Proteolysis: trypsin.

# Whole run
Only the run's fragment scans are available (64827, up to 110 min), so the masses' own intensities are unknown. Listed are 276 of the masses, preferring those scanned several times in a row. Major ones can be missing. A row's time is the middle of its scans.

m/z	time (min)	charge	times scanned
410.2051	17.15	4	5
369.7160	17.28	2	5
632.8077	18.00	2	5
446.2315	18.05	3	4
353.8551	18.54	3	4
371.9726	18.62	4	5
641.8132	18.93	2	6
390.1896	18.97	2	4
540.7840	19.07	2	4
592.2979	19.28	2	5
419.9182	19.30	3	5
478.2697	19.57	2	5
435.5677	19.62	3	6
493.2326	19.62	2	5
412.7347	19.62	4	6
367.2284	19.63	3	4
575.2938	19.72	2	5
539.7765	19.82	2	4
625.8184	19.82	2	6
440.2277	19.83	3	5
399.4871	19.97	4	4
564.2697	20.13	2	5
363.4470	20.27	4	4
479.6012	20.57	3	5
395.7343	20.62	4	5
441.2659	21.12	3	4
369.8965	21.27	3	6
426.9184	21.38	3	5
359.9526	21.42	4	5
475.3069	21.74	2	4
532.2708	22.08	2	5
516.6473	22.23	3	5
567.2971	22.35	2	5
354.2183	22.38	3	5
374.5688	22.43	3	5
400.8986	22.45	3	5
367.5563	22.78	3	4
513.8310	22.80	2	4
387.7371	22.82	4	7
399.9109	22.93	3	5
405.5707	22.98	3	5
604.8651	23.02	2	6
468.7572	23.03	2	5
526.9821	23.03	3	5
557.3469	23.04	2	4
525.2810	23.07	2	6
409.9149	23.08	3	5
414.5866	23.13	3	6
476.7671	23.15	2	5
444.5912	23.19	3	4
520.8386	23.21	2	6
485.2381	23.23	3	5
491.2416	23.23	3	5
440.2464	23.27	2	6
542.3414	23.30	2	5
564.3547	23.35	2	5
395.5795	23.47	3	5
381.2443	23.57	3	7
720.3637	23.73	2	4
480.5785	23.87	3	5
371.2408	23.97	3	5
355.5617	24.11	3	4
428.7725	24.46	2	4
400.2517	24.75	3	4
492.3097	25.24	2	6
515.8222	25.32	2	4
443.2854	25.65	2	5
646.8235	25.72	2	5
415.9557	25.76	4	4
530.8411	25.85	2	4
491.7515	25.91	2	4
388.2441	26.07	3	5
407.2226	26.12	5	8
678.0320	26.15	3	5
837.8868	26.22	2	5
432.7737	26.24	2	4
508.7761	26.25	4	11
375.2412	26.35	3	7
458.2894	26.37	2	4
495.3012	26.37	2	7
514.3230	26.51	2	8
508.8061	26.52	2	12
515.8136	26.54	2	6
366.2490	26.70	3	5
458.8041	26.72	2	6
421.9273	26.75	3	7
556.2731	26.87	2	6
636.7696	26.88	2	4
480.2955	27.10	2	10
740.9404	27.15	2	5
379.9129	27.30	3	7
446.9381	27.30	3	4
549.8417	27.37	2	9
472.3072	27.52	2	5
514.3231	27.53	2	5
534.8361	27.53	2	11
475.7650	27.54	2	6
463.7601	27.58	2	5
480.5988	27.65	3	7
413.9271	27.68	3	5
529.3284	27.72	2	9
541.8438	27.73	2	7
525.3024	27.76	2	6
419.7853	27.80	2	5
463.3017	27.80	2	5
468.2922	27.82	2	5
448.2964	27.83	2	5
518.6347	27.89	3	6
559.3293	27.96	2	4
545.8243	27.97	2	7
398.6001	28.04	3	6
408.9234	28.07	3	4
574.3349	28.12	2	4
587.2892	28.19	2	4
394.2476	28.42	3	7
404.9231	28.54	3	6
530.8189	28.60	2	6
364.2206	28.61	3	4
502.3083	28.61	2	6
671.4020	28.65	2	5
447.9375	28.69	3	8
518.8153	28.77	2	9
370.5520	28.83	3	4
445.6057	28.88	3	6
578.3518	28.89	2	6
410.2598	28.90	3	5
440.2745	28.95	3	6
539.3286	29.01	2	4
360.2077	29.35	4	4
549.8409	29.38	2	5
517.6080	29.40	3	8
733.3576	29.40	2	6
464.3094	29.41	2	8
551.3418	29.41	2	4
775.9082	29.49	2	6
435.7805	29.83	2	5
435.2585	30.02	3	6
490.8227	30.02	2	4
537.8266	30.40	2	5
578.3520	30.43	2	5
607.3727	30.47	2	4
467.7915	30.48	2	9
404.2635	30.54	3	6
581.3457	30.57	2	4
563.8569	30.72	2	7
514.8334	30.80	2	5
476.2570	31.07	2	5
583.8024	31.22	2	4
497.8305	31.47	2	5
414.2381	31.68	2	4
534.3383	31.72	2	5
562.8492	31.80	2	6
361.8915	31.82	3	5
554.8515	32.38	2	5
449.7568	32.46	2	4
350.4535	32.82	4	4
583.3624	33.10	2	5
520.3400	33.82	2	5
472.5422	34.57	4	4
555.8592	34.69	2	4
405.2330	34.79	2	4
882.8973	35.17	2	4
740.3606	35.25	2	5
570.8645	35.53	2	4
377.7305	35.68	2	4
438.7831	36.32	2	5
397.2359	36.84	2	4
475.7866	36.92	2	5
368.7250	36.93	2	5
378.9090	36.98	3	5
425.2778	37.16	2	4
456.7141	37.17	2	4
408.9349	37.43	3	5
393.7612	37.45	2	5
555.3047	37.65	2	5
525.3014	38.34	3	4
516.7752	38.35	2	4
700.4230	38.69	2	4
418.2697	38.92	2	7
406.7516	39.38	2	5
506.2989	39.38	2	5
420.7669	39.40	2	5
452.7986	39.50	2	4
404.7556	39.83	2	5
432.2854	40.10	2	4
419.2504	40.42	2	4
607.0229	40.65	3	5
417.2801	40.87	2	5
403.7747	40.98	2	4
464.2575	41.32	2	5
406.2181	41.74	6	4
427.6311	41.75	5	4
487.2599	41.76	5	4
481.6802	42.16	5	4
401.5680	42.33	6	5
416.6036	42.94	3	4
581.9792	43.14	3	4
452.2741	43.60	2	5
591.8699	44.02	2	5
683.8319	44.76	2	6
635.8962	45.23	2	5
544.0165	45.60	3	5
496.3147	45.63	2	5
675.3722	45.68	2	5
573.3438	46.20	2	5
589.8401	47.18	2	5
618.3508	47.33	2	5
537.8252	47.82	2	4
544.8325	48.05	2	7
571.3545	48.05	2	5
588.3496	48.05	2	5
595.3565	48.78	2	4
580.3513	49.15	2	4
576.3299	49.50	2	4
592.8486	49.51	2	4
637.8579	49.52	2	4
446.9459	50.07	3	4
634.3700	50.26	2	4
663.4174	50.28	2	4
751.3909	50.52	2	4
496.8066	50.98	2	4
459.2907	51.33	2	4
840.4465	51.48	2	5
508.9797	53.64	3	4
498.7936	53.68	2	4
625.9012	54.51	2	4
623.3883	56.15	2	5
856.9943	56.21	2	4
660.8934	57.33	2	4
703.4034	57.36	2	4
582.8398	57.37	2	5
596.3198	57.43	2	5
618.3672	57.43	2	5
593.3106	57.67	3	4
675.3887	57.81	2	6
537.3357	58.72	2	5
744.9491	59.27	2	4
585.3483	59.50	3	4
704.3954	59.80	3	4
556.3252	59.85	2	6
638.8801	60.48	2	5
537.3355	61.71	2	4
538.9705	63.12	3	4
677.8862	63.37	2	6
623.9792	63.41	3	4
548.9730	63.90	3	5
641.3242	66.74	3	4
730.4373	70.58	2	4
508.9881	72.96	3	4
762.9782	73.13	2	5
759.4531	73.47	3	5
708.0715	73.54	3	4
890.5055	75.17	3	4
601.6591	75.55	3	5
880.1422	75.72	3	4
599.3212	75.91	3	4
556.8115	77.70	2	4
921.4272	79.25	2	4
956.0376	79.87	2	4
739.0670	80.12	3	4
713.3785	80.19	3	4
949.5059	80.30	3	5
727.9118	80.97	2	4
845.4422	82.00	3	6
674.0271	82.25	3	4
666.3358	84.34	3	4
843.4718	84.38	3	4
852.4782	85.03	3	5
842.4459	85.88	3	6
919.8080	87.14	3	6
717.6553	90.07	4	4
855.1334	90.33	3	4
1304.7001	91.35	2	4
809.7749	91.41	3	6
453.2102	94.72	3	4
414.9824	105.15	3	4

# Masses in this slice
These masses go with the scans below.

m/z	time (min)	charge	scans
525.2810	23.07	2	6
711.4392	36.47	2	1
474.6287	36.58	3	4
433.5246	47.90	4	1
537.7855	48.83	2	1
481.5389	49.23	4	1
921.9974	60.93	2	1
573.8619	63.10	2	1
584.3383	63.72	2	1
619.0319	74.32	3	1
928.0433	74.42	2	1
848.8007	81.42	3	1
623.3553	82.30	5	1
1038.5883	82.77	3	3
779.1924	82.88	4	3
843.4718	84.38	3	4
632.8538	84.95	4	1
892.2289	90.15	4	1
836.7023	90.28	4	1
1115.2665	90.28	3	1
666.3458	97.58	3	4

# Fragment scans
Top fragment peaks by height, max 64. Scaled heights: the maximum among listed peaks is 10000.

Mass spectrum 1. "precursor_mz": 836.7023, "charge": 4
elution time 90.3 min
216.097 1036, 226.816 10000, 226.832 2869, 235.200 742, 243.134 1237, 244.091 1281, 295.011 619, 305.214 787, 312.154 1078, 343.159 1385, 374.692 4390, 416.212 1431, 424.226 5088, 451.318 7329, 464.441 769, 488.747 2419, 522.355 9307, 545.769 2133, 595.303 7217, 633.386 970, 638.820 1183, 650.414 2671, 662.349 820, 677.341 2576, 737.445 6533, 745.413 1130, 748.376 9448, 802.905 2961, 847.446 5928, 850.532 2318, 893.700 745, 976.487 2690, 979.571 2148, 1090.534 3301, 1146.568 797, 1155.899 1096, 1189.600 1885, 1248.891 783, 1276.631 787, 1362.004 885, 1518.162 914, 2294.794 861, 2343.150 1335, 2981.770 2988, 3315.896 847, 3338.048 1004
Top hit: [+304.2071]-GGEEAVENVSSQLVTGGYGLLELSQAK[+304.2071] [near certain, 99%]
Marked peaks:
216.097 1036 [int SQ], 226.816 10000 [?], 226.832 2869 [?], 235.200 742 [?], 243.134 1237 [int LE], 244.091 1281 [int EN], 295.011 619 [?], 305.214 787 [tag ion], 312.154 1078 [?], 343.159 1385 [int VEN], 374.692 4390 [?], 416.212 1431 [int SSQL], 424.226 5088 [?], 451.318 7329 [y1], 464.441 769 [?], 488.747 2419 [?], 522.355 9307 [y2], 545.769 2133 [?], 595.303 7217 [?], 633.386 970 [y3-NH3], 638.820 1183 [?], 650.414 2671 [y3], 662.349 820 [?], 677.341 2576 [b4], 737.445 6533 [y4], 745.413 1130 [?], 748.376 9448 [b5], 802.905 2961 [?], 847.446 5928 [b6], 850.532 2318 [y5], 893.700 745 [?], 976.487 2690 [b7], 979.571 2148 [y6], 1090.534 3301 [b8], 1146.568 797 [?], 1155.899 1096 [?], 1189.600 1885 [b9], 1248.891 783 [?], 1276.631 787 [b10], 1362.004 885 [?], 1518.162 914 [?], 2294.794 861 [?], 2343.150 1335 [?], 2981.770 2988 [?], 3315.896 847 [?], 3338.048 1004 [?]

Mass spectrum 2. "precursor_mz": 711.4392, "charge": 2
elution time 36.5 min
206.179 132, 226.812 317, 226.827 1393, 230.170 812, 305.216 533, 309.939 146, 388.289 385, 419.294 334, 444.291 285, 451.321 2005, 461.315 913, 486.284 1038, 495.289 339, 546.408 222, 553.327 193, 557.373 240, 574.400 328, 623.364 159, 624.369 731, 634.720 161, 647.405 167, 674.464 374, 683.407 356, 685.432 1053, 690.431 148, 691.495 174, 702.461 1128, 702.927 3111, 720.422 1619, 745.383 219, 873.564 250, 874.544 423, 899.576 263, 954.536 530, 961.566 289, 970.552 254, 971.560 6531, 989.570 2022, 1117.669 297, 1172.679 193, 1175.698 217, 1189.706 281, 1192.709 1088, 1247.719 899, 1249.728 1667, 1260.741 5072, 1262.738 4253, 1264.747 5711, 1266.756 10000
Top hit: [+304.2071]-RIQPGDK[+304.2071] [very likely, 95%]
Marked peaks:
206.179 132 [?], 226.812 317 [?], 226.827 1393 [?], 230.170 812 [?], 305.216 533 [tag ion], 309.939 146 [?], 388.289 385 [?], 419.294 334 [?], 444.291 285 [?], 451.321 2005 [y1], 461.315 913 [b1], 486.284 1038 [b6 2+], 495.289 339 [?], 546.408 222 [a2], 553.327 193 [?], 557.373 240 [b2-NH3], 574.400 328 [b2], 623.364 159 [y3], 624.369 731 [?], 634.720 161 [?], 647.405 167 [?], 674.464 374 [a3], 683.407 356 [?], 685.432 1053 [b3-NH3], 690.431 148 [?], 691.495 174 [?], 702.461 1128 [b3], 702.927 3111 [prec-NH3 2+], 720.422 1619 [y4], 745.383 219 [?], 873.564 250 [?], 874.544 423 [?], 899.576 263 [?], 954.536 530 [b6-NH3], 961.566 289 [y6], 970.552 254 [?], 971.560 6531 [b6], 989.570 2022 [?], 1117.669 297 [?], 1172.679 193 [?], 1175.698 217 [?], 1189.706 281 [?], 1192.709 1088 [?], 1247.719 899 [?], 1249.728 1667 [?], 1260.741 5072 [?], 1262.738 4253 [?], 1264.747 5711 [?], 1266.756 10000 [?]

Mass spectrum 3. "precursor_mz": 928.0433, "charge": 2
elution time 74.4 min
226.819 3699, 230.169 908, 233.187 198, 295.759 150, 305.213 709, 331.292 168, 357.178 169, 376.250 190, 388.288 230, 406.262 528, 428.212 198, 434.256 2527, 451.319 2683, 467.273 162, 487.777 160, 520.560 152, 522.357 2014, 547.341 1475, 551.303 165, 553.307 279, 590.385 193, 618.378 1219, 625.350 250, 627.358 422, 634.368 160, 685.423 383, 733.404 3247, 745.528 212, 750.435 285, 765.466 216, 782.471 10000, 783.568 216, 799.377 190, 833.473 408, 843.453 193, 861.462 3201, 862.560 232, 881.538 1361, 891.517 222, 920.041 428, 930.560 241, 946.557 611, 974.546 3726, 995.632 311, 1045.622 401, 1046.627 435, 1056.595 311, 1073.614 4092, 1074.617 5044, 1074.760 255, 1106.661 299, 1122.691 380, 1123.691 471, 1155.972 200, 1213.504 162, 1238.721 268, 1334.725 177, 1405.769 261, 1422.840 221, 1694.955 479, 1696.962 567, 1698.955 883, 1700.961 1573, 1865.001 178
Top hit: [+304.2071]-ELADQLVPYAK[+304.2071] [near certain, 99%]
Marked peaks:
226.819 3699 [?], 230.169 908 [?], 233.187 198 [?], 295.759 150 [?], 305.213 709 [tag ion], 331.292 168 [?], 357.178 169 [int DQL], 376.250 190 [?], 388.288 230 [?], 406.262 528 [a1], 428.212 198 [int LADQ], 434.256 2527 [b1], 451.319 2683 [y1], 467.273 162 [?], 487.777 160 [?], 520.560 152 [?], 522.357 2014 [y2], 547.341 1475 [b2], 551.303 165 [?], 553.307 279 [?], 590.385 193 [a3], 618.378 1219 [b3], 625.350 250 [?], 627.358 422 [?], 634.368 160 [?], 685.423 383 [y3], 733.404 3247 [b4], 745.528 212 [?], 750.435 285 [?], 765.466 216 [?], 782.471 10000 [y4], 783.568 216 [?], 799.377 190 [?], 833.473 408 [a5], 843.453 193 [b5-H2O], 861.462 3201 [b5], 862.560 232 [?], 881.538 1361 [y5], 891.517 222 [?], 920.041 428 [?], 930.560 241 [?], 946.557 611 [a6], 974.546 3726 [b6], 995.632 311 [?], 1045.622 401 [a7], 1046.627 435 [a7 isotope], 1056.595 311 [b7-NH3], 1073.614 4092 [b7], 1074.617 5044 [b7 isotope], 1074.760 255 [?], 1106.661 299 [?], 1122.691 380 [y7], 1123.691 471 [y7 isotope], 1155.972 200 [?], 1213.504 162 [?], 1238.721 268 [?], 1334.725 177 [?], 1405.769 261 [?], 1422.840 221 [?], 1694.955 479 [?], 1696.962 567 [?], 1698.955 883 [?], 1700.961 1573 [?], 1865.001 178 [?]

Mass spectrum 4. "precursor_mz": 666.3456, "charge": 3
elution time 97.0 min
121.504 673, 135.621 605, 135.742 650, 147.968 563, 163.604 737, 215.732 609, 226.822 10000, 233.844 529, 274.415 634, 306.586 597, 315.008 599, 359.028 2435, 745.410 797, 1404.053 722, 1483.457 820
Top hit: not identified

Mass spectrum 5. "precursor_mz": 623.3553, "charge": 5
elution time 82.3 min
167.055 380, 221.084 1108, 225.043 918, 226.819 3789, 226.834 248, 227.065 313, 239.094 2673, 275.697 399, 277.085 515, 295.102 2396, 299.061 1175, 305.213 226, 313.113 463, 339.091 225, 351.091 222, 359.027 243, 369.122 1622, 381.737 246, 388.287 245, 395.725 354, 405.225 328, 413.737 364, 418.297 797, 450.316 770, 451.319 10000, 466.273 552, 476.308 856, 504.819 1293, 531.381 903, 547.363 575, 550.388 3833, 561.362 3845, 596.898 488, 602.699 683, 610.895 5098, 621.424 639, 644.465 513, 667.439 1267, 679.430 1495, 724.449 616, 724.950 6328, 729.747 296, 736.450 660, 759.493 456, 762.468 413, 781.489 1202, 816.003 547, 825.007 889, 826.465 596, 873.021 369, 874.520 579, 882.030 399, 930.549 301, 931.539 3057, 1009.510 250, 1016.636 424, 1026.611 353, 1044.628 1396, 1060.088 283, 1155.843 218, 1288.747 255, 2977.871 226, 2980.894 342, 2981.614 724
Top hit: [+304.2071]-K[+304.2071]VDGLVLDLSNNGGGSLEDAVK[+304.2071] [very likely, 90%]
Marked peaks:
167.055 380 [?], 221.084 1108 [?], 225.043 918 [?], 226.819 3789 [?], 226.834 248 [?], 227.065 313 [?], 239.094 2673 [?], 275.697 399 [y2 2+], 277.085 515 [?], 295.102 2396 [?], 299.061 1175 [?], 305.213 226 [tag ion], 313.113 463 [?], 339.091 225 [?], 351.091 222 [?], 359.027 243 [?], 369.122 1622 [?], 381.737 246 [?], 388.287 245 [?], 395.725 354 [?], 405.225 328 [?], 413.737 364 [?], 418.297 797 [?], 450.316 770 [?], 451.319 10000 [y1], 466.273 552 [?], 476.308 856 [b3 2+], 504.819 1293 [b4 2+], 531.381 903 [?], 547.363 575 [?], 550.388 3833 [y2], 561.362 3845 [b5 2+], 596.898 488 [?], 602.699 683 [?], 610.895 5098 [b6 2+], 621.424 639 [y3], 644.465 513 [?], 667.439 1267 [b7 2+], 679.430 1495 [?], 724.449 616 [?], 724.950 6328 [b8 2+], 729.747 296 [?], 736.450 660 [y4], 759.493 456 [?], 762.468 413 [?], 781.489 1202 [b9 2+], 816.003 547 [b10-H2O 2+], 825.007 889 [b10 2+], 826.465 596 [?], 873.021 369 [b11-H2O 2+], 874.520 579 [?], 882.030 399 [b11 2+], 930.549 301 [?], 931.539 3057 [?], 1009.510 250 [?], 1016.636 424 [?], 1026.611 353 [?], 1044.628 1396 [?], 1060.088 283 [?], 1155.843 218 [?], 1288.747 255 [?], 2977.871 226 [?], 2980.894 342 [?], 2981.614 724 [?]
Likely interfering peptide: [+304.2071]-ILLDDGLM[+15.9949]EVK[+304.2071] (3+, m/z 624.03): b2 = 531.381, b3 = 644.465, y3 = 679.430, b4 = 759.493, y4 = 826.465, b5 = 874.520, b6 = 931.539, b7 = 1044.628

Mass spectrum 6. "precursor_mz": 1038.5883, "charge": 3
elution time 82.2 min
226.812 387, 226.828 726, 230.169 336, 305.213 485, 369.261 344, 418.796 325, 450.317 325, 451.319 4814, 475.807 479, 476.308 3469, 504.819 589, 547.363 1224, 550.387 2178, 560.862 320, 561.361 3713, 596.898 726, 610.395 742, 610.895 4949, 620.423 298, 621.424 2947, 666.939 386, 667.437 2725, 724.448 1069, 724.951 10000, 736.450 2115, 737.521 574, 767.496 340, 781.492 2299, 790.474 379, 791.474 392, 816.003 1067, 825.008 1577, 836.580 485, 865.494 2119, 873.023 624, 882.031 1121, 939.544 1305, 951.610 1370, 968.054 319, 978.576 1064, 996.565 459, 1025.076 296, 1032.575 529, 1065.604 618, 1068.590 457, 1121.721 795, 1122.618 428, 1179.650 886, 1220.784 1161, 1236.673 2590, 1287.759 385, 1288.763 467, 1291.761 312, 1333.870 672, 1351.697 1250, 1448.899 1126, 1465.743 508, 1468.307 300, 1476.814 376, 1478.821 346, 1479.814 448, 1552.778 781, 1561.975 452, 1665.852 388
Compared with scan 5, the neutral mass is about 1.00 Da heavier. Shared peaks include that scan's b8 2+, b9 2+, b10 2+, b11 2+, y1, y2, y3 and y4.
Top hit: [+304.2071]-K[+304.2071]VDGLVLDLSNN[+0.9840]GGGSLEDAVK[+304.2071] [near certain, 99%]
Marked peaks:
226.812 387 [?], 226.828 726 [?], 230.169 336 [?], 305.213 485 [tag ion], 369.261 344 [b1 2+], 418.796 325 [b2 2+], 450.317 325 [?], 451.319 4814 [y1], 475.807 479 [?], 476.308 3469 [b3 2+], 504.819 589 [b4 2+], 547.363 1224 [?], 550.387 2178 [y2], 560.862 320 [?], 561.361 3713 [b5 2+], 596.898 726 [?], 610.395 742 [?], 610.895 4949 [b6 2+], 620.423 298 [?], 621.424 2947 [y3], 666.939 386 [?], 667.437 2725 [b7 2+], 724.448 1069 [?], 724.951 10000 [b8 2+], 736.450 2115 [y4], 737.521 574 [b1], 767.496 340 [?], 781.492 2299 [b9 2+], 790.474 379 [?], 791.474 392 [?], 816.003 1067 [b10-H2O 2+], 825.008 1577 [b10 2+], 836.580 485 [b2], 865.494 2119 [y5], 873.023 624 [b11-H2O 2+], 882.031 1121 [b11 2+], 939.544 1305 [b12 2+], 951.610 1370 [b3], 968.054 319 [b13 2+], 978.576 1064 [y6], 996.565 459 [b14 2+], 1025.076 296 [b15 2+], 1032.575 529 [prec-H2O 3+], 1065.604 618 [y7], 1068.590 457 [b16 2+], 1121.721 795 [b5], 1122.618 428 [?], 1179.650 886 [y9], 1220.784 1161 [b6], 1236.673 2590 [y10], 1287.759 385 [?], 1288.763 467 [?], 1291.761 312 [?], 1333.870 672 [b7], 1351.697 1250 [y11], 1448.899 1126 [b8], 1465.743 508 [y12], 1468.307 300 [?], 1476.814 376 [?], 1478.821 346 [?], 1479.814 448 [?], 1552.778 781 [y13], 1561.975 452 [b9], 1665.852 388 [y14]

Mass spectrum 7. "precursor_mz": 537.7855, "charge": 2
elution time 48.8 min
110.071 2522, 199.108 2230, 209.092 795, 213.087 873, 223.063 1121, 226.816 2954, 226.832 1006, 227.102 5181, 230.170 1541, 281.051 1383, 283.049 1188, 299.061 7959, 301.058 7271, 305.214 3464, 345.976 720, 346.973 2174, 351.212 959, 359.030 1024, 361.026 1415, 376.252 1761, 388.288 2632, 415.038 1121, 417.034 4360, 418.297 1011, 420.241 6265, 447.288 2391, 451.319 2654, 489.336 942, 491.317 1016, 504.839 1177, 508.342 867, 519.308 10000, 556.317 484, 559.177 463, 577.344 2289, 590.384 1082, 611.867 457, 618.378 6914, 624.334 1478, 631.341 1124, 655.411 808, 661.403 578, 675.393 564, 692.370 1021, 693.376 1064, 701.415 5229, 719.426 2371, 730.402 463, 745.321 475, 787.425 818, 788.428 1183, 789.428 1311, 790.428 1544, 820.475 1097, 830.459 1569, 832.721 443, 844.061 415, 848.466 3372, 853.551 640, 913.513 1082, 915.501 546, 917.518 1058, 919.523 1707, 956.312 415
Top hit: not identified

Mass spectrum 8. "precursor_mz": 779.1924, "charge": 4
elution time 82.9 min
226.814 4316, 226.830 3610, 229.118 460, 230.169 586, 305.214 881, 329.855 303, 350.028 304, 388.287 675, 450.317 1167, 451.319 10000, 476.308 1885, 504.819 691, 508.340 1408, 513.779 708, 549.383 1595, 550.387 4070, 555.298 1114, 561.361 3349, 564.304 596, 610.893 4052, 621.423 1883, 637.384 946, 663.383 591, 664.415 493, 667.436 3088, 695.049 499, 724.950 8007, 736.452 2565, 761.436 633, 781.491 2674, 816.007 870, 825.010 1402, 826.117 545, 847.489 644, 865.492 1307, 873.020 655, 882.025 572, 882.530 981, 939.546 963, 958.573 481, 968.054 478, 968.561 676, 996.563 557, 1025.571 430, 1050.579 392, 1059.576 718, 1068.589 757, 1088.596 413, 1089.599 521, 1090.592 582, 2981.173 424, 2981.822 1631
Same neutral mass as scan 6, at another charge. The peaks in common include scan 6's b13 2+, b14 2+, b16 2+, y1, y2, y3, y4 and y5.
Top hit: [+304.2071]-K[+304.2071]VDGLVLDLSNN[+0.9840]GGGSLEDAVK[+304.2071] [very likely, 90%]; [+304.2071]-K[+304.2071]VDGLVLDLSN[+0.9840]NGGGSLEDAVK[+304.2071] [long shot, 10%]
The fragments leave the site open.
Marked peaks, assuming the first:
226.814 4316 [?], 226.830 3610 [?], 229.118 460 [int LD], 230.169 586 [?], 305.214 881 [tag ion], 329.855 303 [?], 350.028 304 [?], 388.287 675 [?], 450.317 1167 [?], 451.319 10000 [y1], 476.308 1885 [b3 2+], 504.819 691 [b4 2+], 508.340 1408 [?], 513.779 708 [?], 549.383 1595 [?], 550.387 4070 [y2], 555.298 1114 [?], 561.361 3349 [b5 2+], 564.304 596 [?], 610.893 4052 [b6 2+], 621.423 1883 [y3], 637.384 946 [?], 663.383 591 [?], 664.415 493 [?], 667.436 3088 [b7 2+], 695.049 499 [?], 724.950 8007 [b8 2+], 736.452 2565 [y4], 761.436 633 [?], 781.491 2674 [b9 2+], 816.007 870 [b10-H2O 2+], 825.010 1402 [b10 2+], 826.117 545 [?], 847.489 644 [y5-H2O], 865.492 1307 [y5], 873.020 655 [b11-H2O 2+], 882.025 572 [b11 2+], 882.530 981 [b11 2+ isotope], 939.546 963 [b12 2+], 958.573 481 [?], 968.054 478 [b13 2+], 968.561 676 [b13 2+ isotope], 996.563 557 [b14 2+], 1025.571 430 [?], 1050.579 392 [?], 1059.576 718 [b16-H2O 2+], 1068.589 757 [b16 2+], 1088.596 413 [?], 1089.599 521 [?], 1090.592 582 [?], 2981.173 424 [?], 2981.822 1631 [?]

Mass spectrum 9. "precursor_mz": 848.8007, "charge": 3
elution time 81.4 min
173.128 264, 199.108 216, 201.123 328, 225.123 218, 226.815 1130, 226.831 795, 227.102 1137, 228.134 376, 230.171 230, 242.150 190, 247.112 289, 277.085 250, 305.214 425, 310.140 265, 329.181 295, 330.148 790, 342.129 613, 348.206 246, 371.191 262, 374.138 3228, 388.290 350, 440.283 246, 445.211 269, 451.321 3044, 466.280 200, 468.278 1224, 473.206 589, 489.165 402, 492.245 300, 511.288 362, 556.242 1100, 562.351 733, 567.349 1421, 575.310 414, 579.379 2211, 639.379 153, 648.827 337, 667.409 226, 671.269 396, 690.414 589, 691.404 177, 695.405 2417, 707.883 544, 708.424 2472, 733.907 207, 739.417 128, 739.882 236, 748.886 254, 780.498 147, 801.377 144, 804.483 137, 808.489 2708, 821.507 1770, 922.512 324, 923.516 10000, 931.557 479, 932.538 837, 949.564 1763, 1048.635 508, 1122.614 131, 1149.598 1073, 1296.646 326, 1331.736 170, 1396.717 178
Top hit: [+304.2071]-YVQIDPEM[+15.9949]VTVQLEQK[+304.2071] [near certain, 99%]
Marked peaks:
173.128 264 [int VT-CO], 199.108 216 [int PE-CO], 201.123 328 [int VT], 225.123 218 [?], 226.815 1130 [?], 226.831 795 [?], 227.102 1137 [int PE], 228.134 376 [int VQ], 230.171 230 [?], 242.150 190 [int QI], 247.112 289 [int M[+15.9949]V], 277.085 250 [int EM[+15.9949]], 305.214 425 [tag ion], 310.140 265 [?], 329.181 295 [int TVQ], 330.148 790 [?], 342.129 613 [int DPE], 348.206 246 [?], 371.191 262 [int QLE], 374.138 3228 [int PEM[+15.9949]], 388.290 350 [?], 440.283 246 [a1], 445.211 269 [?], 451.321 3044 [y1], 466.280 200 [y5-H2O 2+], 468.278 1224 [b1], 473.206 589 [int PEM[+15.9949]V], 489.165 402 [int DPEM[+15.9949]], 492.245 300 [?], 511.288 362 [?], 556.242 1100 [?], 562.351 733 [y2-NH3], 567.349 1421 [b2], 575.310 414 [?], 579.379 2211 [y2], 639.379 153 [?], 648.827 337 [?], 667.409 226 [a3], 671.269 396 [?], 690.414 589 [y3-H2O], 691.404 177 [?], 695.405 2417 [b3], 707.883 544 [?], 708.424 2472 [y3], 733.907 207 [?], 739.417 128 [?], 739.882 236 [?], 748.886 254 [?], 780.498 147 [a4], 801.377 144 [?], 804.483 137 [y4-NH3], 808.489 2708 [b4], 821.507 1770 [y4], 922.512 324 [?], 923.516 10000 [b5], 931.557 479 [y5-H2O], 932.538 837 [y5-NH3], 949.564 1763 [y5], 1048.635 508 [y6], 1122.614 131 [?], 1149.598 1073 [?], 1296.646 326 [b8], 1331.736 170 [?], 1396.717 178 [?]

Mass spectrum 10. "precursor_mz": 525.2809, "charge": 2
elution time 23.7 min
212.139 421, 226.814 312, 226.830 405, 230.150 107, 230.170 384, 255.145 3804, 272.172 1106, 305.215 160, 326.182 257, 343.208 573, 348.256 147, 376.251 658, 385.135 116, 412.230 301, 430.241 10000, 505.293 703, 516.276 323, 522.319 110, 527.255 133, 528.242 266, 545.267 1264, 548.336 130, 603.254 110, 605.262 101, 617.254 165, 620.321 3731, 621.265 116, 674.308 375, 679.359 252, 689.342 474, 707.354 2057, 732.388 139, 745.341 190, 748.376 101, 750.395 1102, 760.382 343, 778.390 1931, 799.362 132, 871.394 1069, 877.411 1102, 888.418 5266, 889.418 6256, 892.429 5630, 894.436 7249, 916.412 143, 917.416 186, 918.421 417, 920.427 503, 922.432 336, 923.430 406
Top hit: [+304.2071]-AEDSAPR [near certain, 99%]
Marked peaks:
212.139 421 [?], 226.814 312 [?], 226.830 405 [?], 230.150 107 [?], 230.170 384 [?], 255.145 3804 [y2-NH3], 272.172 1106 [y2], 305.215 160 [tag ion], 326.182 257 [y3-NH3], 343.208 573 [y3], 348.256 147 [a1], 376.251 658 [b1], 385.135 116 [?], 412.230 301 [y4-H2O], 430.241 10000 [y4], 505.293 703 [b2], 516.276 323 [prec-H2O 2+], 522.319 110 [?], 527.255 133 [y5-H2O], 528.242 266 [y5-NH3], 545.267 1264 [y5], 548.336 130 [?], 603.254 110 [?], 605.262 101 [?], 617.254 165 [?], 620.321 3731 [b3], 621.265 116 [?], 674.308 375 [y6], 679.359 252 [a4], 689.342 474 [b4-H2O], 707.354 2057 [b4], 732.388 139 [?], 745.341 190 [?], 748.376 101 [?], 750.395 1102 [a5], 760.382 343 [b5-H2O], 778.390 1931 [b5], 799.362 132 [?], 871.394 1069 [?], 877.411 1102 [?], 888.418 5266 [?], 889.418 6256 [?], 892.429 5630 [?], 894.436 7249 [?], 916.412 143 [?], 917.416 186 [?], 918.421 417 [?], 920.427 503 [?], 922.432 336 [?], 923.430 406 [?]

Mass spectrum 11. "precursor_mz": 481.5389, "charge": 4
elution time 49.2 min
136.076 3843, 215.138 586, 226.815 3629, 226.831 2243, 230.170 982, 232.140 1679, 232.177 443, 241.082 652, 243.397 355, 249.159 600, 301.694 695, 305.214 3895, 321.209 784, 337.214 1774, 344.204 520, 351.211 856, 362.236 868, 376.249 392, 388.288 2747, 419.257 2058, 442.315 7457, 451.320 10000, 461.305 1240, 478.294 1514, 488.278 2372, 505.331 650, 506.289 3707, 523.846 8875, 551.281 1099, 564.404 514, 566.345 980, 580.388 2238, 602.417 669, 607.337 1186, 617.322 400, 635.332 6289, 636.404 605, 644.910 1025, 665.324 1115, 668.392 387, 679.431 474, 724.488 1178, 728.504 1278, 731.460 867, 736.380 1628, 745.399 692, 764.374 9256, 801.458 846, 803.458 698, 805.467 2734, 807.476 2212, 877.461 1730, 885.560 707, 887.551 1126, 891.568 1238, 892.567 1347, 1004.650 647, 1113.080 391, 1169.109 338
Top hit: [+304.2071]-GGSEELYK[+304.2071]K[+304.2071] [near certain, 99%]
Marked peaks:
136.076 3843 [imm. Y], 215.138 586 [?], 226.815 3629 [?], 226.831 2243 [?], 230.170 982 [?], 232.140 1679 [?], 232.177 443 [?], 241.082 652 [?], 243.397 355 [?], 249.159 600 [?], 301.694 695 [?], 305.214 3895 [tag ion], 321.209 784 [?], 337.214 1774 [?], 344.204 520 [?], 351.211 856 [?], 362.236 868 [b1], 376.249 392 [?], 388.288 2747 [?], 419.257 2058 [b2], 442.315 7457 [y2 2+], 451.320 10000 [y1], 461.305 1240 [?], 478.294 1514 [a3], 488.278 2372 [b3-H2O], 505.331 650 [?], 506.289 3707 [b3], 523.846 8875 [y3 2+], 551.281 1099 [?], 564.404 514 [?], 566.345 980 [?], 580.388 2238 [y4 2+], 602.417 669 [?], 607.337 1186 [a4], 617.322 400 [b4-H2O], 635.332 6289 [b4], 636.404 605 [?], 644.910 1025 [y5 2+], 665.324 1115 [?], 668.392 387 [?], 679.431 474 [?], 724.488 1178 [?], 728.504 1278 [?], 731.460 867 [?], 736.380 1628 [a5], 745.399 692 [?], 764.374 9256 [b5], 801.458 846 [?], 803.458 698 [?], 805.467 2734 [?], 807.476 2212 [?], 877.461 1730 [b6], 885.560 707 [?], 887.551 1126 [?], 891.568 1238 [?], 892.567 1347 [?], 1004.650 647 [?], 1113.080 391 [?], 1169.109 338 [?]

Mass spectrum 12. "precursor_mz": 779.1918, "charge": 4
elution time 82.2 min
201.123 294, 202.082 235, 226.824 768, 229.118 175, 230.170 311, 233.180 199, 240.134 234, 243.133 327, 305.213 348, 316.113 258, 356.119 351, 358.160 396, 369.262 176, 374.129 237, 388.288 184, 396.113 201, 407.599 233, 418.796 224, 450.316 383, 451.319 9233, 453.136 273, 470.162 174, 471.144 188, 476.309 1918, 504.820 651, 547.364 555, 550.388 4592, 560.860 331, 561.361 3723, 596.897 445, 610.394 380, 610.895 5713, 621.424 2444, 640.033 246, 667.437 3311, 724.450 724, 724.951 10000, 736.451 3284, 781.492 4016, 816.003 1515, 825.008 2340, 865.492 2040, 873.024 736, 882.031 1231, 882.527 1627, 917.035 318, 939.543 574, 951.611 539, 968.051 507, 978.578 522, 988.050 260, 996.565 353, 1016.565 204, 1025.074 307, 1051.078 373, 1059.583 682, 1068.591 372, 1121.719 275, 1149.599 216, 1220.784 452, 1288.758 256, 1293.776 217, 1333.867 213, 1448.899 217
The same precursor as scan 8. Recurring here: that scan's b13 2+, b14 2+, b16 2+, y1, y2, y3, y4 and y5.
Top hit: [+304.2071]-K[+304.2071]VDGLVLDLSNN[+0.9840]GGGSLEDAVK[+304.2071] [very likely, 85%]; [+304.2071]-K[+304.2071]VDGLVLDLSN[+0.9840]NGGGSLEDAVK[+304.2071] [long shot, 10%]
The fragments leave the site open.
Marked peaks, assuming the first:
201.123 294 [int LS], 202.082 235 [int SN], 226.824 768 [?], 229.118 175 [int LD], 230.170 311 [?], 233.180 199 [?], 240.134 234 [?], 243.133 327 [int LE], 305.213 348 [tag ion], 316.113 258 [int EDA], 356.119 351 [?], 358.160 396 [int LED], 369.262 176 [b1 2+], 374.129 237 [int SNN[+0.9840]G], 388.288 184 [?], 396.113 201 [?], 407.599 233 [?], 418.796 224 [b2 2+], 450.316 383 [?], 451.319 9233 [y1], 453.136 273 [?], 470.162 174 [?], 471.144 188 [?], 476.309 1918 [b3 2+], 504.820 651 [b4 2+], 547.364 555 [?], 550.388 4592 [y2], 560.860 331 [?], 561.361 3723 [b5 2+], 596.897 445 [?], 610.394 380 [?], 610.895 5713 [b6 2+], 621.424 2444 [y3], 640.033 246 [?], 667.437 3311 [b7 2+], 724.450 724 [?], 724.951 10000 [b8 2+], 736.451 3284 [y4], 781.492 4016 [b9 2+], 816.003 1515 [b10-H2O 2+], 825.008 2340 [b10 2+], 865.492 2040 [y5], 873.024 736 [b11-H2O 2+], 882.031 1231 [b11 2+], 882.527 1627 [b11 2+ isotope], 917.035 318 [?], 939.543 574 [b12 2+], 951.611 539 [b3], 968.051 507 [b13 2+], 978.578 522 [y6], 988.050 260 [b14-NH3 2+], 996.565 353 [b14 2+], 1016.565 204 [b15-NH3 2+], 1025.074 307 [b15 2+], 1051.078 373 [?], 1059.583 682 [b16-H2O 2+], 1068.591 372 [b16 2+], 1121.719 275 [b5], 1149.599 216 [?], 1220.784 452 [b6], 1288.758 256 [?], 1293.776 217 [?], 1333.867 213 [b7], 1448.899 217 [b8]

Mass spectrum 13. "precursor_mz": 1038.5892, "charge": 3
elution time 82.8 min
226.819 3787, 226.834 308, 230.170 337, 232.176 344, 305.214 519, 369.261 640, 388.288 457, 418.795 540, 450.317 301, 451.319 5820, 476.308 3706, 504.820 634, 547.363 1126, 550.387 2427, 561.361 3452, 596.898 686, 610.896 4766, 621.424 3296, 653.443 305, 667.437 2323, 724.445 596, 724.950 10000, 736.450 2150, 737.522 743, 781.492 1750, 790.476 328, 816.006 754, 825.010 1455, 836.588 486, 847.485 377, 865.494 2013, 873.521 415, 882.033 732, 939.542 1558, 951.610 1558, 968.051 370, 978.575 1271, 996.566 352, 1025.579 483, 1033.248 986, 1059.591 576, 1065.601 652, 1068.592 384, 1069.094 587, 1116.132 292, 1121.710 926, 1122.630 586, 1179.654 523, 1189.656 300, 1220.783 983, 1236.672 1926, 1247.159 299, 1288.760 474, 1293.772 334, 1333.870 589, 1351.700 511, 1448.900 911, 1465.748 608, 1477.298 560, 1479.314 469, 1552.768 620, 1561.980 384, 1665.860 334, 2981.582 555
The same precursor as scan 6. The peaks in common include that scan's y6, y7, y9, y10, y11, y12, y13 and y14.
Top hit: [+304.2071]-K[+304.2071]VDGLVLDLSNN[+0.9840]GGGSLEDAVK[+304.2071] [near certain, 99%]
Marked peaks:
226.819 3787 [?], 226.834 308 [?], 230.170 337 [?], 232.176 344 [?], 305.214 519 [tag ion], 369.261 640 [b1 2+], 388.288 457 [?], 418.795 540 [b2 2+], 450.317 301 [?], 451.319 5820 [y1], 476.308 3706 [b3 2+], 504.820 634 [b4 2+], 547.363 1126 [?], 550.387 2427 [y2], 561.361 3452 [b5 2+], 596.898 686 [?], 610.896 4766 [b6 2+], 621.424 3296 [y3], 653.443 305 [?], 667.437 2323 [b7 2+], 724.445 596 [?], 724.950 10000 [b8 2+], 736.450 2150 [y4], 737.522 743 [b1], 781.492 1750 [b9 2+], 790.476 328 [?], 816.006 754 [b10-H2O 2+], 825.010 1455 [b10 2+], 836.588 486 [b2], 847.485 377 [y5-H2O], 865.494 2013 [y5], 873.521 415 [b11-NH3 2+], 882.033 732 [b11 2+], 939.542 1558 [b12 2+], 951.610 1558 [b3], 968.051 370 [b13 2+], 978.575 1271 [y6], 996.566 352 [b14 2+], 1025.579 483 [?], 1033.248 986 [?], 1059.591 576 [b16-H2O 2+], 1065.601 652 [y7], 1068.592 384 [b16 2+], 1069.094 587 [b16 2+ isotope], 1116.132 292 [b17-H2O 2+], 1121.710 926 [b5], 1122.630 586 [y8], 1179.654 523 [y9], 1189.656 300 [b18 2+], 1220.783 983 [b6], 1236.672 1926 [y10], 1247.159 299 [b19 2+], 1288.760 474 [?], 1293.772 334 [?], 1333.870 589 [b7], 1351.700 511 [y11], 1448.900 911 [b8], 1465.748 608 [y12], 1477.298 560 [?], 1479.314 469 [?], 1552.768 620 [y13], 1561.980 384 [b9], 1665.860 334 [y14], 2981.582 555 [?]

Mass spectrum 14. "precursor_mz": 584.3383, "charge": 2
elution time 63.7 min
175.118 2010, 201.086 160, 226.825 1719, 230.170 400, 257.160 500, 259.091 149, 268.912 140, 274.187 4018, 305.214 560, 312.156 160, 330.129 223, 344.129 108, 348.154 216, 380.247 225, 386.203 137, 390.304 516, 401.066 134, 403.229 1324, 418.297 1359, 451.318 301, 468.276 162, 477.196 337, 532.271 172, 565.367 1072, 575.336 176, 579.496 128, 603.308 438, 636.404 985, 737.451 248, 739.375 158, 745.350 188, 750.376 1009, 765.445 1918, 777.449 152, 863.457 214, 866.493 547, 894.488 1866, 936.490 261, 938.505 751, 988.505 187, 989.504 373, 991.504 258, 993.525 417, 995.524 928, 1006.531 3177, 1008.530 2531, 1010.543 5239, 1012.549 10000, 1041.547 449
Top hit: [+304.2071]-LFAELDR [near certain, 98%]
Marked peaks:
175.118 2010 [y1], 201.086 160 [?], 226.825 1719 [?], 230.170 400 [?], 257.160 500 [?], 259.091 149 [?], 268.912 140 [?], 274.187 4018 [?], 305.214 560 [tag ion], 312.156 160 [?], 330.129 223 [?], 344.129 108 [?], 348.154 216 [int FAE], 380.247 225 [?], 386.203 137 [y3-NH3], 390.304 516 [a1], 401.066 134 [?], 403.229 1324 [y3], 418.297 1359 [b1], 451.318 301 [?], 468.276 162 [?], 477.196 337 [?], 532.271 172 [y4], 565.367 1072 [b2], 575.336 176 [prec-H2O 2+], 579.496 128 [?], 603.308 438 [y5], 636.404 985 [b3], 737.451 248 [a4], 739.375 158 [?], 745.350 188 [?], 750.376 1009 [y6], 765.445 1918 [b4], 777.449 152 [?], 863.457 214 [?], 866.493 547 [?], 894.488 1866 [?], 936.490 261 [?], 938.505 751 [?], 988.505 187 [?], 989.504 373 [?], 991.504 258 [?], 993.525 417 [?], 995.524 928 [?], 1006.531 3177 [?], 1008.530 2531 [?], 1010.543 5239 [?], 1012.549 10000 [?], 1041.547 449 [?]

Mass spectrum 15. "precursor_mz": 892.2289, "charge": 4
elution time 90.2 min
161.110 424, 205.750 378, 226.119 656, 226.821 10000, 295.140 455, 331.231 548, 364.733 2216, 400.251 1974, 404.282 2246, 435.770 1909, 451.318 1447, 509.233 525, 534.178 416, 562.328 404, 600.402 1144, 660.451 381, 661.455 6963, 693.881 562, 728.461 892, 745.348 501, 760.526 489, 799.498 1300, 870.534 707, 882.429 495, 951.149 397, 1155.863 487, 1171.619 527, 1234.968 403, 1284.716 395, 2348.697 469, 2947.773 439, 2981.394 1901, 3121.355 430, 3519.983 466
Top hit: [+304.2071]-VPVAGAAEDGITSFDPQSVMEGTELVPLK[+304.2071] [very likely, 90%]
Marked peaks:
161.110 424 [?], 205.750 378 [?], 226.119 656 [?], 226.821 10000 [?], 295.140 455 [?], 331.231 548 [y3 2+], 364.733 2216 [?], 400.251 1974 [?], 404.282 2246 [b1], 435.770 1909 [?], 451.318 1447 [y1], 509.233 525 [?], 534.178 416 [?], 562.328 404 [?], 600.402 1144 [b3], 660.451 381 [?], 661.455 6963 [y3], 693.881 562 [?], 728.461 892 [b5], 745.348 501 [?], 760.526 489 [y4], 799.498 1300 [b6], 870.534 707 [b7], 882.429 495 [?], 951.149 397 [?], 1155.863 487 [?], 1171.619 527 [b10], 1234.968 403 [?], 1284.716 395 [b11], 2348.697 469 [?], 2947.773 439 [?], 2981.394 1901 [?], 3121.355 430 [?], 3519.983 466 [?]

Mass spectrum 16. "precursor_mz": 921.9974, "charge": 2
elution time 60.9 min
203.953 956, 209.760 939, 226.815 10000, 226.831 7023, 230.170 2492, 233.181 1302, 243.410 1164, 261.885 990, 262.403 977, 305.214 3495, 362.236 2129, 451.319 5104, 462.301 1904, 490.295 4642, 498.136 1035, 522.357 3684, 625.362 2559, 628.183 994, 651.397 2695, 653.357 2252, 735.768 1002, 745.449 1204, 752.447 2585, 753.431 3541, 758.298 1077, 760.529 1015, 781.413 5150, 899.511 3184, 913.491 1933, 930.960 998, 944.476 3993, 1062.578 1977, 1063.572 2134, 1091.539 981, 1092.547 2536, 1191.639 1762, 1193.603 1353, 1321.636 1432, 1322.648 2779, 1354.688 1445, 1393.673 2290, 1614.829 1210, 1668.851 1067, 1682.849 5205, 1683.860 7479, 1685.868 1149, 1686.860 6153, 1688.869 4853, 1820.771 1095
Top hit: [+304.2071]-GQYQYFTEAK[+304.2071] [near certain, 99%]
Marked peaks:
203.953 956 [?], 209.760 939 [?], 226.815 10000 [?], 226.831 7023 [?], 230.170 2492 [?], 233.181 1302 [?], 243.410 1164 [?], 261.885 990 [?], 262.403 977 [?], 305.214 3495 [tag ion], 362.236 2129 [b1], 451.319 5104 [y1], 462.301 1904 [a2], 490.295 4642 [b2], 498.136 1035 [?], 522.357 3684 [y2], 625.362 2559 [a3], 628.183 994 [?], 651.397 2695 [y3], 653.357 2252 [b3], 735.768 1002 [?], 745.449 1204 [?], 752.447 2585 [y4], 753.431 3541 [?], 758.298 1077 [?], 760.529 1015 [?], 781.413 5150 [b4], 899.511 3184 [y5], 913.491 1933 [prec-NH3 2+], 930.960 998 [?], 944.476 3993 [b5], 1062.578 1977 [y6], 1063.572 2134 [?], 1091.539 981 [b6], 1092.547 2536 [?], 1191.639 1762 [?], 1193.603 1353 [?], 1321.636 1432 [b8], 1322.648 2779 [?], 1354.688 1445 [?], 1393.673 2290 [?], 1614.829 1210 [?], 1668.851 1067 [?], 1682.849 5205 [?], 1683.860 7479 [?], 1685.868 1149 [?], 1686.860 6153 [?], 1688.869 4853 [?], 1820.771 1095 [?]

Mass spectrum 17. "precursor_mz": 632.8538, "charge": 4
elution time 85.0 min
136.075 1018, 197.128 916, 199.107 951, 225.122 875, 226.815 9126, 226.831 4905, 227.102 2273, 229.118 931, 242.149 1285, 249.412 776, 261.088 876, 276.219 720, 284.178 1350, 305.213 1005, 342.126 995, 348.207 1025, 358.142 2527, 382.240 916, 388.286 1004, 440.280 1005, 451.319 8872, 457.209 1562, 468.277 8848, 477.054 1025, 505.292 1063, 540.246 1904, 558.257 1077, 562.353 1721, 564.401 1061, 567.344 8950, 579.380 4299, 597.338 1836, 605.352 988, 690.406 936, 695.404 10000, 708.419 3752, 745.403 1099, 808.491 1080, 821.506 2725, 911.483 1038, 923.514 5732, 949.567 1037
Against scan 9, the neutral mass is about 15.99 Da lighter. Shared peaks include scan 9's b3, b4, b5, y1, y2, y3, y4 and y5.
Top hit: [+304.2071]-YVQIDPEMVTVQLEQK[+304.2071] [near certain, 99%]
Marked peaks:
136.075 1018 [imm. Y], 197.128 916 [?], 199.107 951 [int PE-CO], 225.122 875 [?], 226.815 9126 [?], 226.831 4905 [?], 227.102 2273 [int PE], 229.118 931 [int ID], 242.149 1285 [int QI], 249.412 776 [?], 261.088 876 [int EM], 276.219 720 [?], 284.178 1350 [?], 305.213 1005 [tag ion], 342.126 995 [int DPE], 348.207 1025 [?], 358.142 2527 [int PEM], 382.240 916 [?], 388.286 1004 [?], 440.280 1005 [a1], 451.319 8872 [y1], 457.209 1562 [int PEMV], 468.277 8848 [b1], 477.054 1025 [?], 505.292 1063 [?], 540.246 1904 [?], 558.257 1077 [int PEMVT], 562.353 1721 [y2-NH3], 564.401 1061 [?], 567.344 8950 [b2], 579.380 4299 [y2], 597.338 1836 [?], 605.352 988 [?], 690.406 936 [y3-H2O], 695.404 10000 [b3], 708.419 3752 [y3], 745.403 1099 [?], 808.491 1080 [b4], 821.506 2725 [y4], 911.483 1038 [?], 923.514 5732 [b5], 949.567 1037 [y5]

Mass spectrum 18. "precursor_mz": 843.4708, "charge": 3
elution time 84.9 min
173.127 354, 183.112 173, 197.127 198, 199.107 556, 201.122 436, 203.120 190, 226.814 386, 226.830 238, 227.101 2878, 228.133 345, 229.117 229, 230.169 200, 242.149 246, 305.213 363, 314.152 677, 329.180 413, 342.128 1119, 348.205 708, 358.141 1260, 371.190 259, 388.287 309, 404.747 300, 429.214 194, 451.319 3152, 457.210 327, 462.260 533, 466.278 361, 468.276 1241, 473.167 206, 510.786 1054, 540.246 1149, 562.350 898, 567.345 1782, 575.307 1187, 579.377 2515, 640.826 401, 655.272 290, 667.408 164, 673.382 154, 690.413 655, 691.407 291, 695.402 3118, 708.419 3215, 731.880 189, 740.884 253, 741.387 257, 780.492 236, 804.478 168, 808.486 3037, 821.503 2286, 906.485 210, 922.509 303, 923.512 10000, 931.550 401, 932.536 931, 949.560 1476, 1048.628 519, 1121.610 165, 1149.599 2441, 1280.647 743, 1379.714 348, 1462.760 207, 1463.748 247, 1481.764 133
The same neutral mass as scan 17, in a different charge state and at about the same time. Recurring here: scan 17's b3, b4, b5, y1, y2, y3, y4 and y5.
Top hit: [+304.2071]-YVQIDPEMVTVQLEQK[+304.2071] [near certain, 99%]
Marked peaks:
173.127 354 [int VT-CO], 183.112 173 [int VT-H2O], 197.127 198 [?], 199.107 556 [int PE-CO], 201.122 436 [int VT], 203.120 190 [?], 226.814 386 [?], 226.830 238 [?], 227.101 2878 [int PE], 228.133 345 [int VQ], 229.117 229 [int ID], 230.169 200 [?], 242.149 246 [int QI], 305.213 363 [tag ion], 314.152 677 [?], 329.180 413 [int TVQ], 342.128 1119 [int DPE], 348.205 708 [?], 358.141 1260 [int PEM], 371.190 259 [int QLE], 388.287 309 [?], 404.747 300 [?], 429.214 194 [?], 451.319 3152 [y1], 457.210 327 [int PEMV], 462.260 533 [?], 466.278 361 [y5-H2O 2+], 468.276 1241 [b1], 473.167 206 [int DPEM], 510.786 1054 [?], 540.246 1149 [?], 562.350 898 [y2-NH3], 567.345 1782 [b2], 575.307 1187 [?], 579.377 2515 [y2], 640.826 401 [?], 655.272 290 [?], 667.408 164 [a3], 673.382 154 [?], 690.413 655 [y3-H2O], 691.407 291 [?], 695.402 3118 [b3], 708.419 3215 [y3], 731.880 189 [?], 740.884 253 [?], 741.387 257 [?], 780.492 236 [a4], 804.478 168 [y4-NH3], 808.486 3037 [b4], 821.503 2286 [y4], 906.485 210 [b5-NH3], 922.509 303 [?], 923.512 10000 [b5], 931.550 401 [y5-H2O], 932.536 931 [y5-NH3], 949.560 1476 [y5], 1048.628 519 [y6], 1121.610 165 [a7], 1149.599 2441 [b7], 1280.647 743 [b8], 1379.714 348 [b9], 1462.760 207 [b10-H2O], 1463.748 247 [b10-NH3], 1481.764 133 [?]

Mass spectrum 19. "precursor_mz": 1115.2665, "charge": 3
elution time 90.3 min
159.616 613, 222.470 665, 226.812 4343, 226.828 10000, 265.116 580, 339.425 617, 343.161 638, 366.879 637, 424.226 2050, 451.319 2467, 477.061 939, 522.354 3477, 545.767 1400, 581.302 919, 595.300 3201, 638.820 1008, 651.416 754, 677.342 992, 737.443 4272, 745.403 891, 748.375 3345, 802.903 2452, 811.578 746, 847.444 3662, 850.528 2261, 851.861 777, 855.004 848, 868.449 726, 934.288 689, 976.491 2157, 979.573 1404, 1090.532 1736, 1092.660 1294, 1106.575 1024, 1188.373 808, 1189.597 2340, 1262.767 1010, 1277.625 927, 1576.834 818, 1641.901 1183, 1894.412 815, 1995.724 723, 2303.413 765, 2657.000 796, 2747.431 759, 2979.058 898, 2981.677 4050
Same neutral mass as scan 1, in a different charge state and at about the same time. The peaks in common include scan 1's b7, b8, b9, y1, y2, y4, y5 and y6.
Top hit: [+304.2071]-GGEEAVENVSSQLVTGGYGLLELSQAK[+304.2071] [near certain, 99%]
Marked peaks:
159.616 613 [?], 222.470 665 [?], 226.812 4343 [?], 226.828 10000 [?], 265.116 580 [?], 339.425 617 [?], 343.161 638 [int VEN], 366.879 637 [?], 424.226 2050 [?], 451.319 2467 [y1], 477.061 939 [?], 522.354 3477 [y2], 545.767 1400 [?], 581.302 919 [?], 595.300 3201 [?], 638.820 1008 [?], 651.416 754 [?], 677.342 992 [b4], 737.443 4272 [y4], 745.403 891 [?], 748.375 3345 [b5], 802.903 2452 [?], 811.578 746 [?], 847.444 3662 [b6], 850.528 2261 [y5], 851.861 777 [?], 855.004 848 [?], 868.449 726 [?], 934.288 689 [?], 976.491 2157 [b7], 979.573 1404 [y6], 1090.532 1736 [b8], 1092.660 1294 [y7], 1106.575 1024 [?], 1188.373 808 [?], 1189.597 2340 [b9], 1262.767 1010 [y9], 1277.625 927 [?], 1576.834 818 [?], 1641.901 1183 [?], 1894.412 815 [?], 1995.724 723 [?], 2303.413 765 [?], 2657.000 796 [?], 2747.431 759 [?], 2979.058 898 [?], 2981.677 4050 [?]

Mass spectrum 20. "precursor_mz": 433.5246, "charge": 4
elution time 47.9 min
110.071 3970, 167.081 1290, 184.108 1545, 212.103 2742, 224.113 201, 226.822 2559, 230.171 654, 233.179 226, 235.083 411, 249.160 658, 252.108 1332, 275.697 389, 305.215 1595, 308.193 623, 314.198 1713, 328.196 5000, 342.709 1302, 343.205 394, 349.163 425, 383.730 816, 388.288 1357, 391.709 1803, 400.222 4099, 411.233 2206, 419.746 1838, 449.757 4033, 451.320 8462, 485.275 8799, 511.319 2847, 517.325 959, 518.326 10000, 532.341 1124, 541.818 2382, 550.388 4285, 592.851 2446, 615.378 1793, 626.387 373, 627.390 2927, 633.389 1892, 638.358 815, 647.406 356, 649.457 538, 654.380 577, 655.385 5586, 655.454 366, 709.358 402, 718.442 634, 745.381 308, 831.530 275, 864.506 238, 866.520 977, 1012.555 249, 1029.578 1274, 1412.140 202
Top hit: NHK[+304.2071]DVAIVVK[+304.2071] [near certain, 99%]
Marked peaks:
110.071 3970 [imm. H], 167.081 1290 [?], 184.108 1545 [?], 212.103 2742 [?], 224.113 201 [a2], 226.822 2559 [?], 230.171 654 [?], 233.179 226 [?], 235.083 411 [b2-NH3], 249.160 658 [?], 252.108 1332 [b2], 275.697 389 [y2 2+], 305.215 1595 [tag ion], 308.193 623 [?], 314.198 1713 [?], 328.196 5000 [?], 342.709 1302 [b3 2+], 343.205 394 [?], 349.163 425 [?], 383.730 816 [?], 388.288 1357 [?], 391.709 1803 [b4-NH3 2+], 400.222 4099 [b4 2+], 411.233 2206 [?], 419.746 1838 [?], 449.757 4033 [b5 2+], 451.320 8462 [y1], 485.275 8799 [b6 2+], 511.319 2847 [?], 517.325 959 [?], 518.326 10000 [?], 532.341 1124 [?], 541.818 2382 [b7 2+], 550.388 4285 [y2], 592.851 2446 [?], 615.378 1793 [?], 626.387 373 [?], 627.390 2927 [?], 633.389 1892 [?], 638.358 815 [?], 647.406 356 [int K[+304.2071]DV], 649.457 538 [y3], 654.380 577 [?], 655.385 5586 [?], 655.454 366 [?], 709.358 402 [?], 718.442 634 [int K[+304.2071]DVA], 745.381 308 [?], 831.530 275 [?], 864.506 238 [?], 866.520 977 [?], 1012.555 249 [?], 1029.578 1274 [?], 1412.140 202 [?]

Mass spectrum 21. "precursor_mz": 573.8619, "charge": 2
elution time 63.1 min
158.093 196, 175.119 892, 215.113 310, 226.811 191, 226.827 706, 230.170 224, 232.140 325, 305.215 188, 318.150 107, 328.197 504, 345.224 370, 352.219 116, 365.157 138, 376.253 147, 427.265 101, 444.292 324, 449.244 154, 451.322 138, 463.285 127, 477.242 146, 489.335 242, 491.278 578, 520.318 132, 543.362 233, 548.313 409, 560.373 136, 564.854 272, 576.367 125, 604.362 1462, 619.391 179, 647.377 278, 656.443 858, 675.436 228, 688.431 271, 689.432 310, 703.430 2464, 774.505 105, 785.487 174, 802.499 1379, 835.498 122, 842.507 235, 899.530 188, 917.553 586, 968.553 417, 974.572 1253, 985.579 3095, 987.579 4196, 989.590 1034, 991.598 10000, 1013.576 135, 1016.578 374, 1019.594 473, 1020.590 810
Top hit: [+304.2071]-GELVVLGR [near certain, 99%]
Marked peaks:
158.093 196 [y1-NH3], 175.119 892 [y1], 215.113 310 [y2-NH3], 226.811 191 [?], 226.827 706 [?], 230.170 224 [?], 232.140 325 [y2], 305.215 188 [tag ion], 318.150 107 [?], 328.197 504 [y3-NH3], 345.224 370 [y3], 352.219 116 [?], 365.157 138 [?], 376.253 147 [?], 427.265 101 [y4-NH3], 444.292 324 [y4], 449.244 154 [?], 451.322 138 [?], 463.285 127 [a2], 477.242 146 [?], 489.335 242 [?], 491.278 578 [b2], 520.318 132 [?], 543.362 233 [y5], 548.313 409 [?], 560.373 136 [?], 564.854 272 [prec-H2O 2+], 576.367 125 [a3], 604.362 1462 [b3], 619.391 179 [?], 647.377 278 [?], 656.443 858 [y6], 675.436 228 [a4], 688.431 271 [?], 689.432 310 [?], 703.430 2464 [b4], 774.505 105 [a5], 785.487 174 [y7], 802.499 1379 [b5], 835.498 122 [?], 842.507 235 [?], 899.530 188 [?], 917.553 586 [?], 968.553 417 [?], 974.572 1253 [?], 985.579 3095 [?], 987.579 4196 [?], 989.590 1034 [?], 991.598 10000 [?], 1013.576 135 [?], 1016.578 374 [?], 1019.594 473 [?], 1020.590 810 [?]

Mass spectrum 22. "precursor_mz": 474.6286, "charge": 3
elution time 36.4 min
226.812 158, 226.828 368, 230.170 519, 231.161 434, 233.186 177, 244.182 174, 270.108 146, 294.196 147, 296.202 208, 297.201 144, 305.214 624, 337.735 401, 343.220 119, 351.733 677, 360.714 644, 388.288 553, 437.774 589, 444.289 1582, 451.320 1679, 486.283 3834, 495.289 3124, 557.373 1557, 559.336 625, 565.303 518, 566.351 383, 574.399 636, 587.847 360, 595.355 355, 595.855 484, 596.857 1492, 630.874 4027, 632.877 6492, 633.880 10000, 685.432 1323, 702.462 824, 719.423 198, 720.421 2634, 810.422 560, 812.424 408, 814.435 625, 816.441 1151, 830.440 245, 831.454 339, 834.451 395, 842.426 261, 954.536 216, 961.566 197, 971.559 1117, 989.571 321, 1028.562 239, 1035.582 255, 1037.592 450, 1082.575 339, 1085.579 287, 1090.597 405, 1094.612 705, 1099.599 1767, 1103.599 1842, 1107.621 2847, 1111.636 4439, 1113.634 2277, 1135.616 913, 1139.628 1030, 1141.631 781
The same neutral mass as scan 2, at another charge and at about the same time. Shared peaks include that scan's b2, b3, b6, b6 2+, y1, y4 and y6.
Top hit: [+304.2071]-RIQPGDK[+304.2071] [near certain, 99%]
Marked peaks:
226.812 158 [?], 226.828 368 [?], 230.170 519 [?], 231.161 434 [b1 2+], 233.186 177 [?], 244.182 174 [?], 270.108 146 [int PGD], 294.196 147 [?], 296.202 208 [?], 297.201 144 [?], 305.214 624 [tag ion], 337.735 401 [?], 343.220 119 [b3-NH3 2+], 351.733 677 [b3 2+], 360.714 644 [y4 2+], 388.288 553 [?], 437.774 589 [?], 444.289 1582 [?], 451.320 1679 [y1], 486.283 3834 [b6 2+], 495.289 3124 [?], 557.373 1557 [b2-NH3], 559.336 625 [?], 565.303 518 [?], 566.351 383 [y2], 574.399 636 [b2], 587.847 360 [?], 595.355 355 [?], 595.855 484 [?], 596.857 1492 [?], 630.874 4027 [?], 632.877 6492 [?], 633.880 10000 [?], 685.432 1323 [b3-NH3], 702.462 824 [b3], 719.423 198 [?], 720.421 2634 [y4], 810.422 560 [?], 812.424 408 [?], 814.435 625 [?], 816.441 1151 [?], 830.440 245 [?], 831.454 339 [y5-NH3], 834.451 395 [?], 842.426 261 [?], 954.536 216 [b6-NH3], 961.566 197 [y6], 971.559 1117 [b6], 989.571 321 [?], 1028.562 239 [?], 1035.582 255 [?], 1037.592 450 [?], 1082.575 339 [?], 1085.579 287 [?], 1090.597 405 [?], 1094.612 705 [?], 1099.599 1767 [?], 1103.599 1842 [?], 1107.621 2847 [?], 1111.636 4439 [?], 1113.634 2277 [?], 1135.616 913 [?], 1139.628 1030 [?], 1141.631 781 [?]

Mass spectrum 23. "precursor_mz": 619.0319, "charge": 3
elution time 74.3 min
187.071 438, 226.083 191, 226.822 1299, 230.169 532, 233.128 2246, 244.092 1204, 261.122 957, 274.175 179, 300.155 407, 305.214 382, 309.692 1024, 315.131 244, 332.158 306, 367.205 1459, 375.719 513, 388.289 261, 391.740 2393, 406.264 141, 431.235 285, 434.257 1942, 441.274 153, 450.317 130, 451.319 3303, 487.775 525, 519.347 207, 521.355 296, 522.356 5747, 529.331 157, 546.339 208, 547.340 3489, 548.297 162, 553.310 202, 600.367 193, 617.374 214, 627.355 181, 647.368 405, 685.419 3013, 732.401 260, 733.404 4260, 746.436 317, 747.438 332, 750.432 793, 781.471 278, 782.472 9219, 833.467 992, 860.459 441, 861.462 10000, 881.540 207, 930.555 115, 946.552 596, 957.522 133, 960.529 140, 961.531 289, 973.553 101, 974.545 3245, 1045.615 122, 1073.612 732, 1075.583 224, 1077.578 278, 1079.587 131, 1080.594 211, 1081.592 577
Same neutral mass as scan 3, at another charge and at about the same time. The peaks in common include scan 3's b5, b6, b7, y1, y2, y3, y4 and y5.
Top hit: [+304.2071]-ELADQLVPYAK[+304.2071] [near certain, 99%]
Marked peaks:
187.071 438 [int AD], 226.083 191 [?], 226.822 1299 [?], 230.169 532 [?], 233.128 2246 [int PY-CO], 244.092 1204 [int DQ], 261.122 957 [int PY], 274.175 179 [?], 300.155 407 [int LAD], 305.214 382 [tag ion], 309.692 1024 [?], 315.131 244 [int ADQ], 332.158 306 [int PYA], 367.205 1459 [?], 375.719 513 [?], 388.289 261 [?], 391.740 2393 [y4 2+], 406.264 141 [a1], 431.235 285 [?], 434.257 1942 [b1], 441.274 153 [y5 2+], 450.317 130 [?], 451.319 3303 [y1], 487.775 525 [?], 519.347 207 [a2], 521.355 296 [?], 522.356 5747 [y2], 529.331 157 [b2-H2O], 546.339 208 [?], 547.340 3489 [b2], 548.297 162 [?], 553.310 202 [?], 600.367 193 [b3-H2O], 617.374 214 [?], 627.355 181 [?], 647.368 405 [?], 685.419 3013 [y3], 732.401 260 [?], 733.404 4260 [b4], 746.436 317 [?], 747.438 332 [?], 750.432 793 [?], 781.471 278 [?], 782.472 9219 [y4], 833.467 992 [a5], 860.459 441 [?], 861.462 10000 [b5], 881.540 207 [y5], 930.555 115 [?], 946.552 596 [a6], 957.522 133 [b6-NH3], 960.529 140 [?], 961.531 289 [?], 973.553 101 [?], 974.545 3245 [b6], 1045.615 122 [a7], 1073.612 732 [b7], 1075.583 224 [?], 1077.578 278 [?], 1079.587 131 [?], 1080.594 211 [?], 1081.592 577 [?]

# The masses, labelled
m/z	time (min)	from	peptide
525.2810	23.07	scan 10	[+304.2071]-AEDSAPR
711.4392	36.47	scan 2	[+304.2071]-RIQPGDK[+304.2071]
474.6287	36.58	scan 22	[+304.2071]-RIQPGDK[+304.2071]
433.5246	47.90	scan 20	NHK[+304.2071]DVAIVVK[+304.2071]
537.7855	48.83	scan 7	not assigned
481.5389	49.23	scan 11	[+304.2071]-GGSEELYK[+304.2071]K[+304.2071]
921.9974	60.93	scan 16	[+304.2071]-GQYQYFTEAK[+304.2071]
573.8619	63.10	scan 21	[+304.2071]-GELVVLGR
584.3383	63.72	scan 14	[+304.2071]-LFAELDR
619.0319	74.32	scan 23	[+304.2071]-ELADQLVPYAK[+304.2071]
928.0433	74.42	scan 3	[+304.2071]-ELADQLVPYAK[+304.2071]
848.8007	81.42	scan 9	[+304.2071]-YVQIDPEM[+15.9949]VTVQLEQK[+304.2071]
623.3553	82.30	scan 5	[+304.2071]-K[+304.2071]VDGLVLDLSNNGGGSLEDAVK[+304.2071]
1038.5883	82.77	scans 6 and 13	[+304.2071]-K[+304.2071]VDGLVLDLSNN[+0.9840]GGGSLEDAVK[+304.2071]
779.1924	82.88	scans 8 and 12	[+304.2071]-K[+304.2071]VDGLVLDLSNN[+0.9840]GGGSLEDAVK[+304.2071] (site uncertain)
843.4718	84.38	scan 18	[+304.2071]-YVQIDPEMVTVQLEQK[+304.2071]
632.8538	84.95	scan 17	[+304.2071]-YVQIDPEMVTVQLEQK[+304.2071]
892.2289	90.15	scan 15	[+304.2071]-VPVAGAAEDGITSFDPQSVMEGTELVPLK[+304.2071]
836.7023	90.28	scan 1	[+304.2071]-GGEEAVENVSSQLVTGGYGLLELSQAK[+304.2071]
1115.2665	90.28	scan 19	[+304.2071]-GGEEAVENVSSQLVTGGYGLLELSQAK[+304.2071]
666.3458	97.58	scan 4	not assigned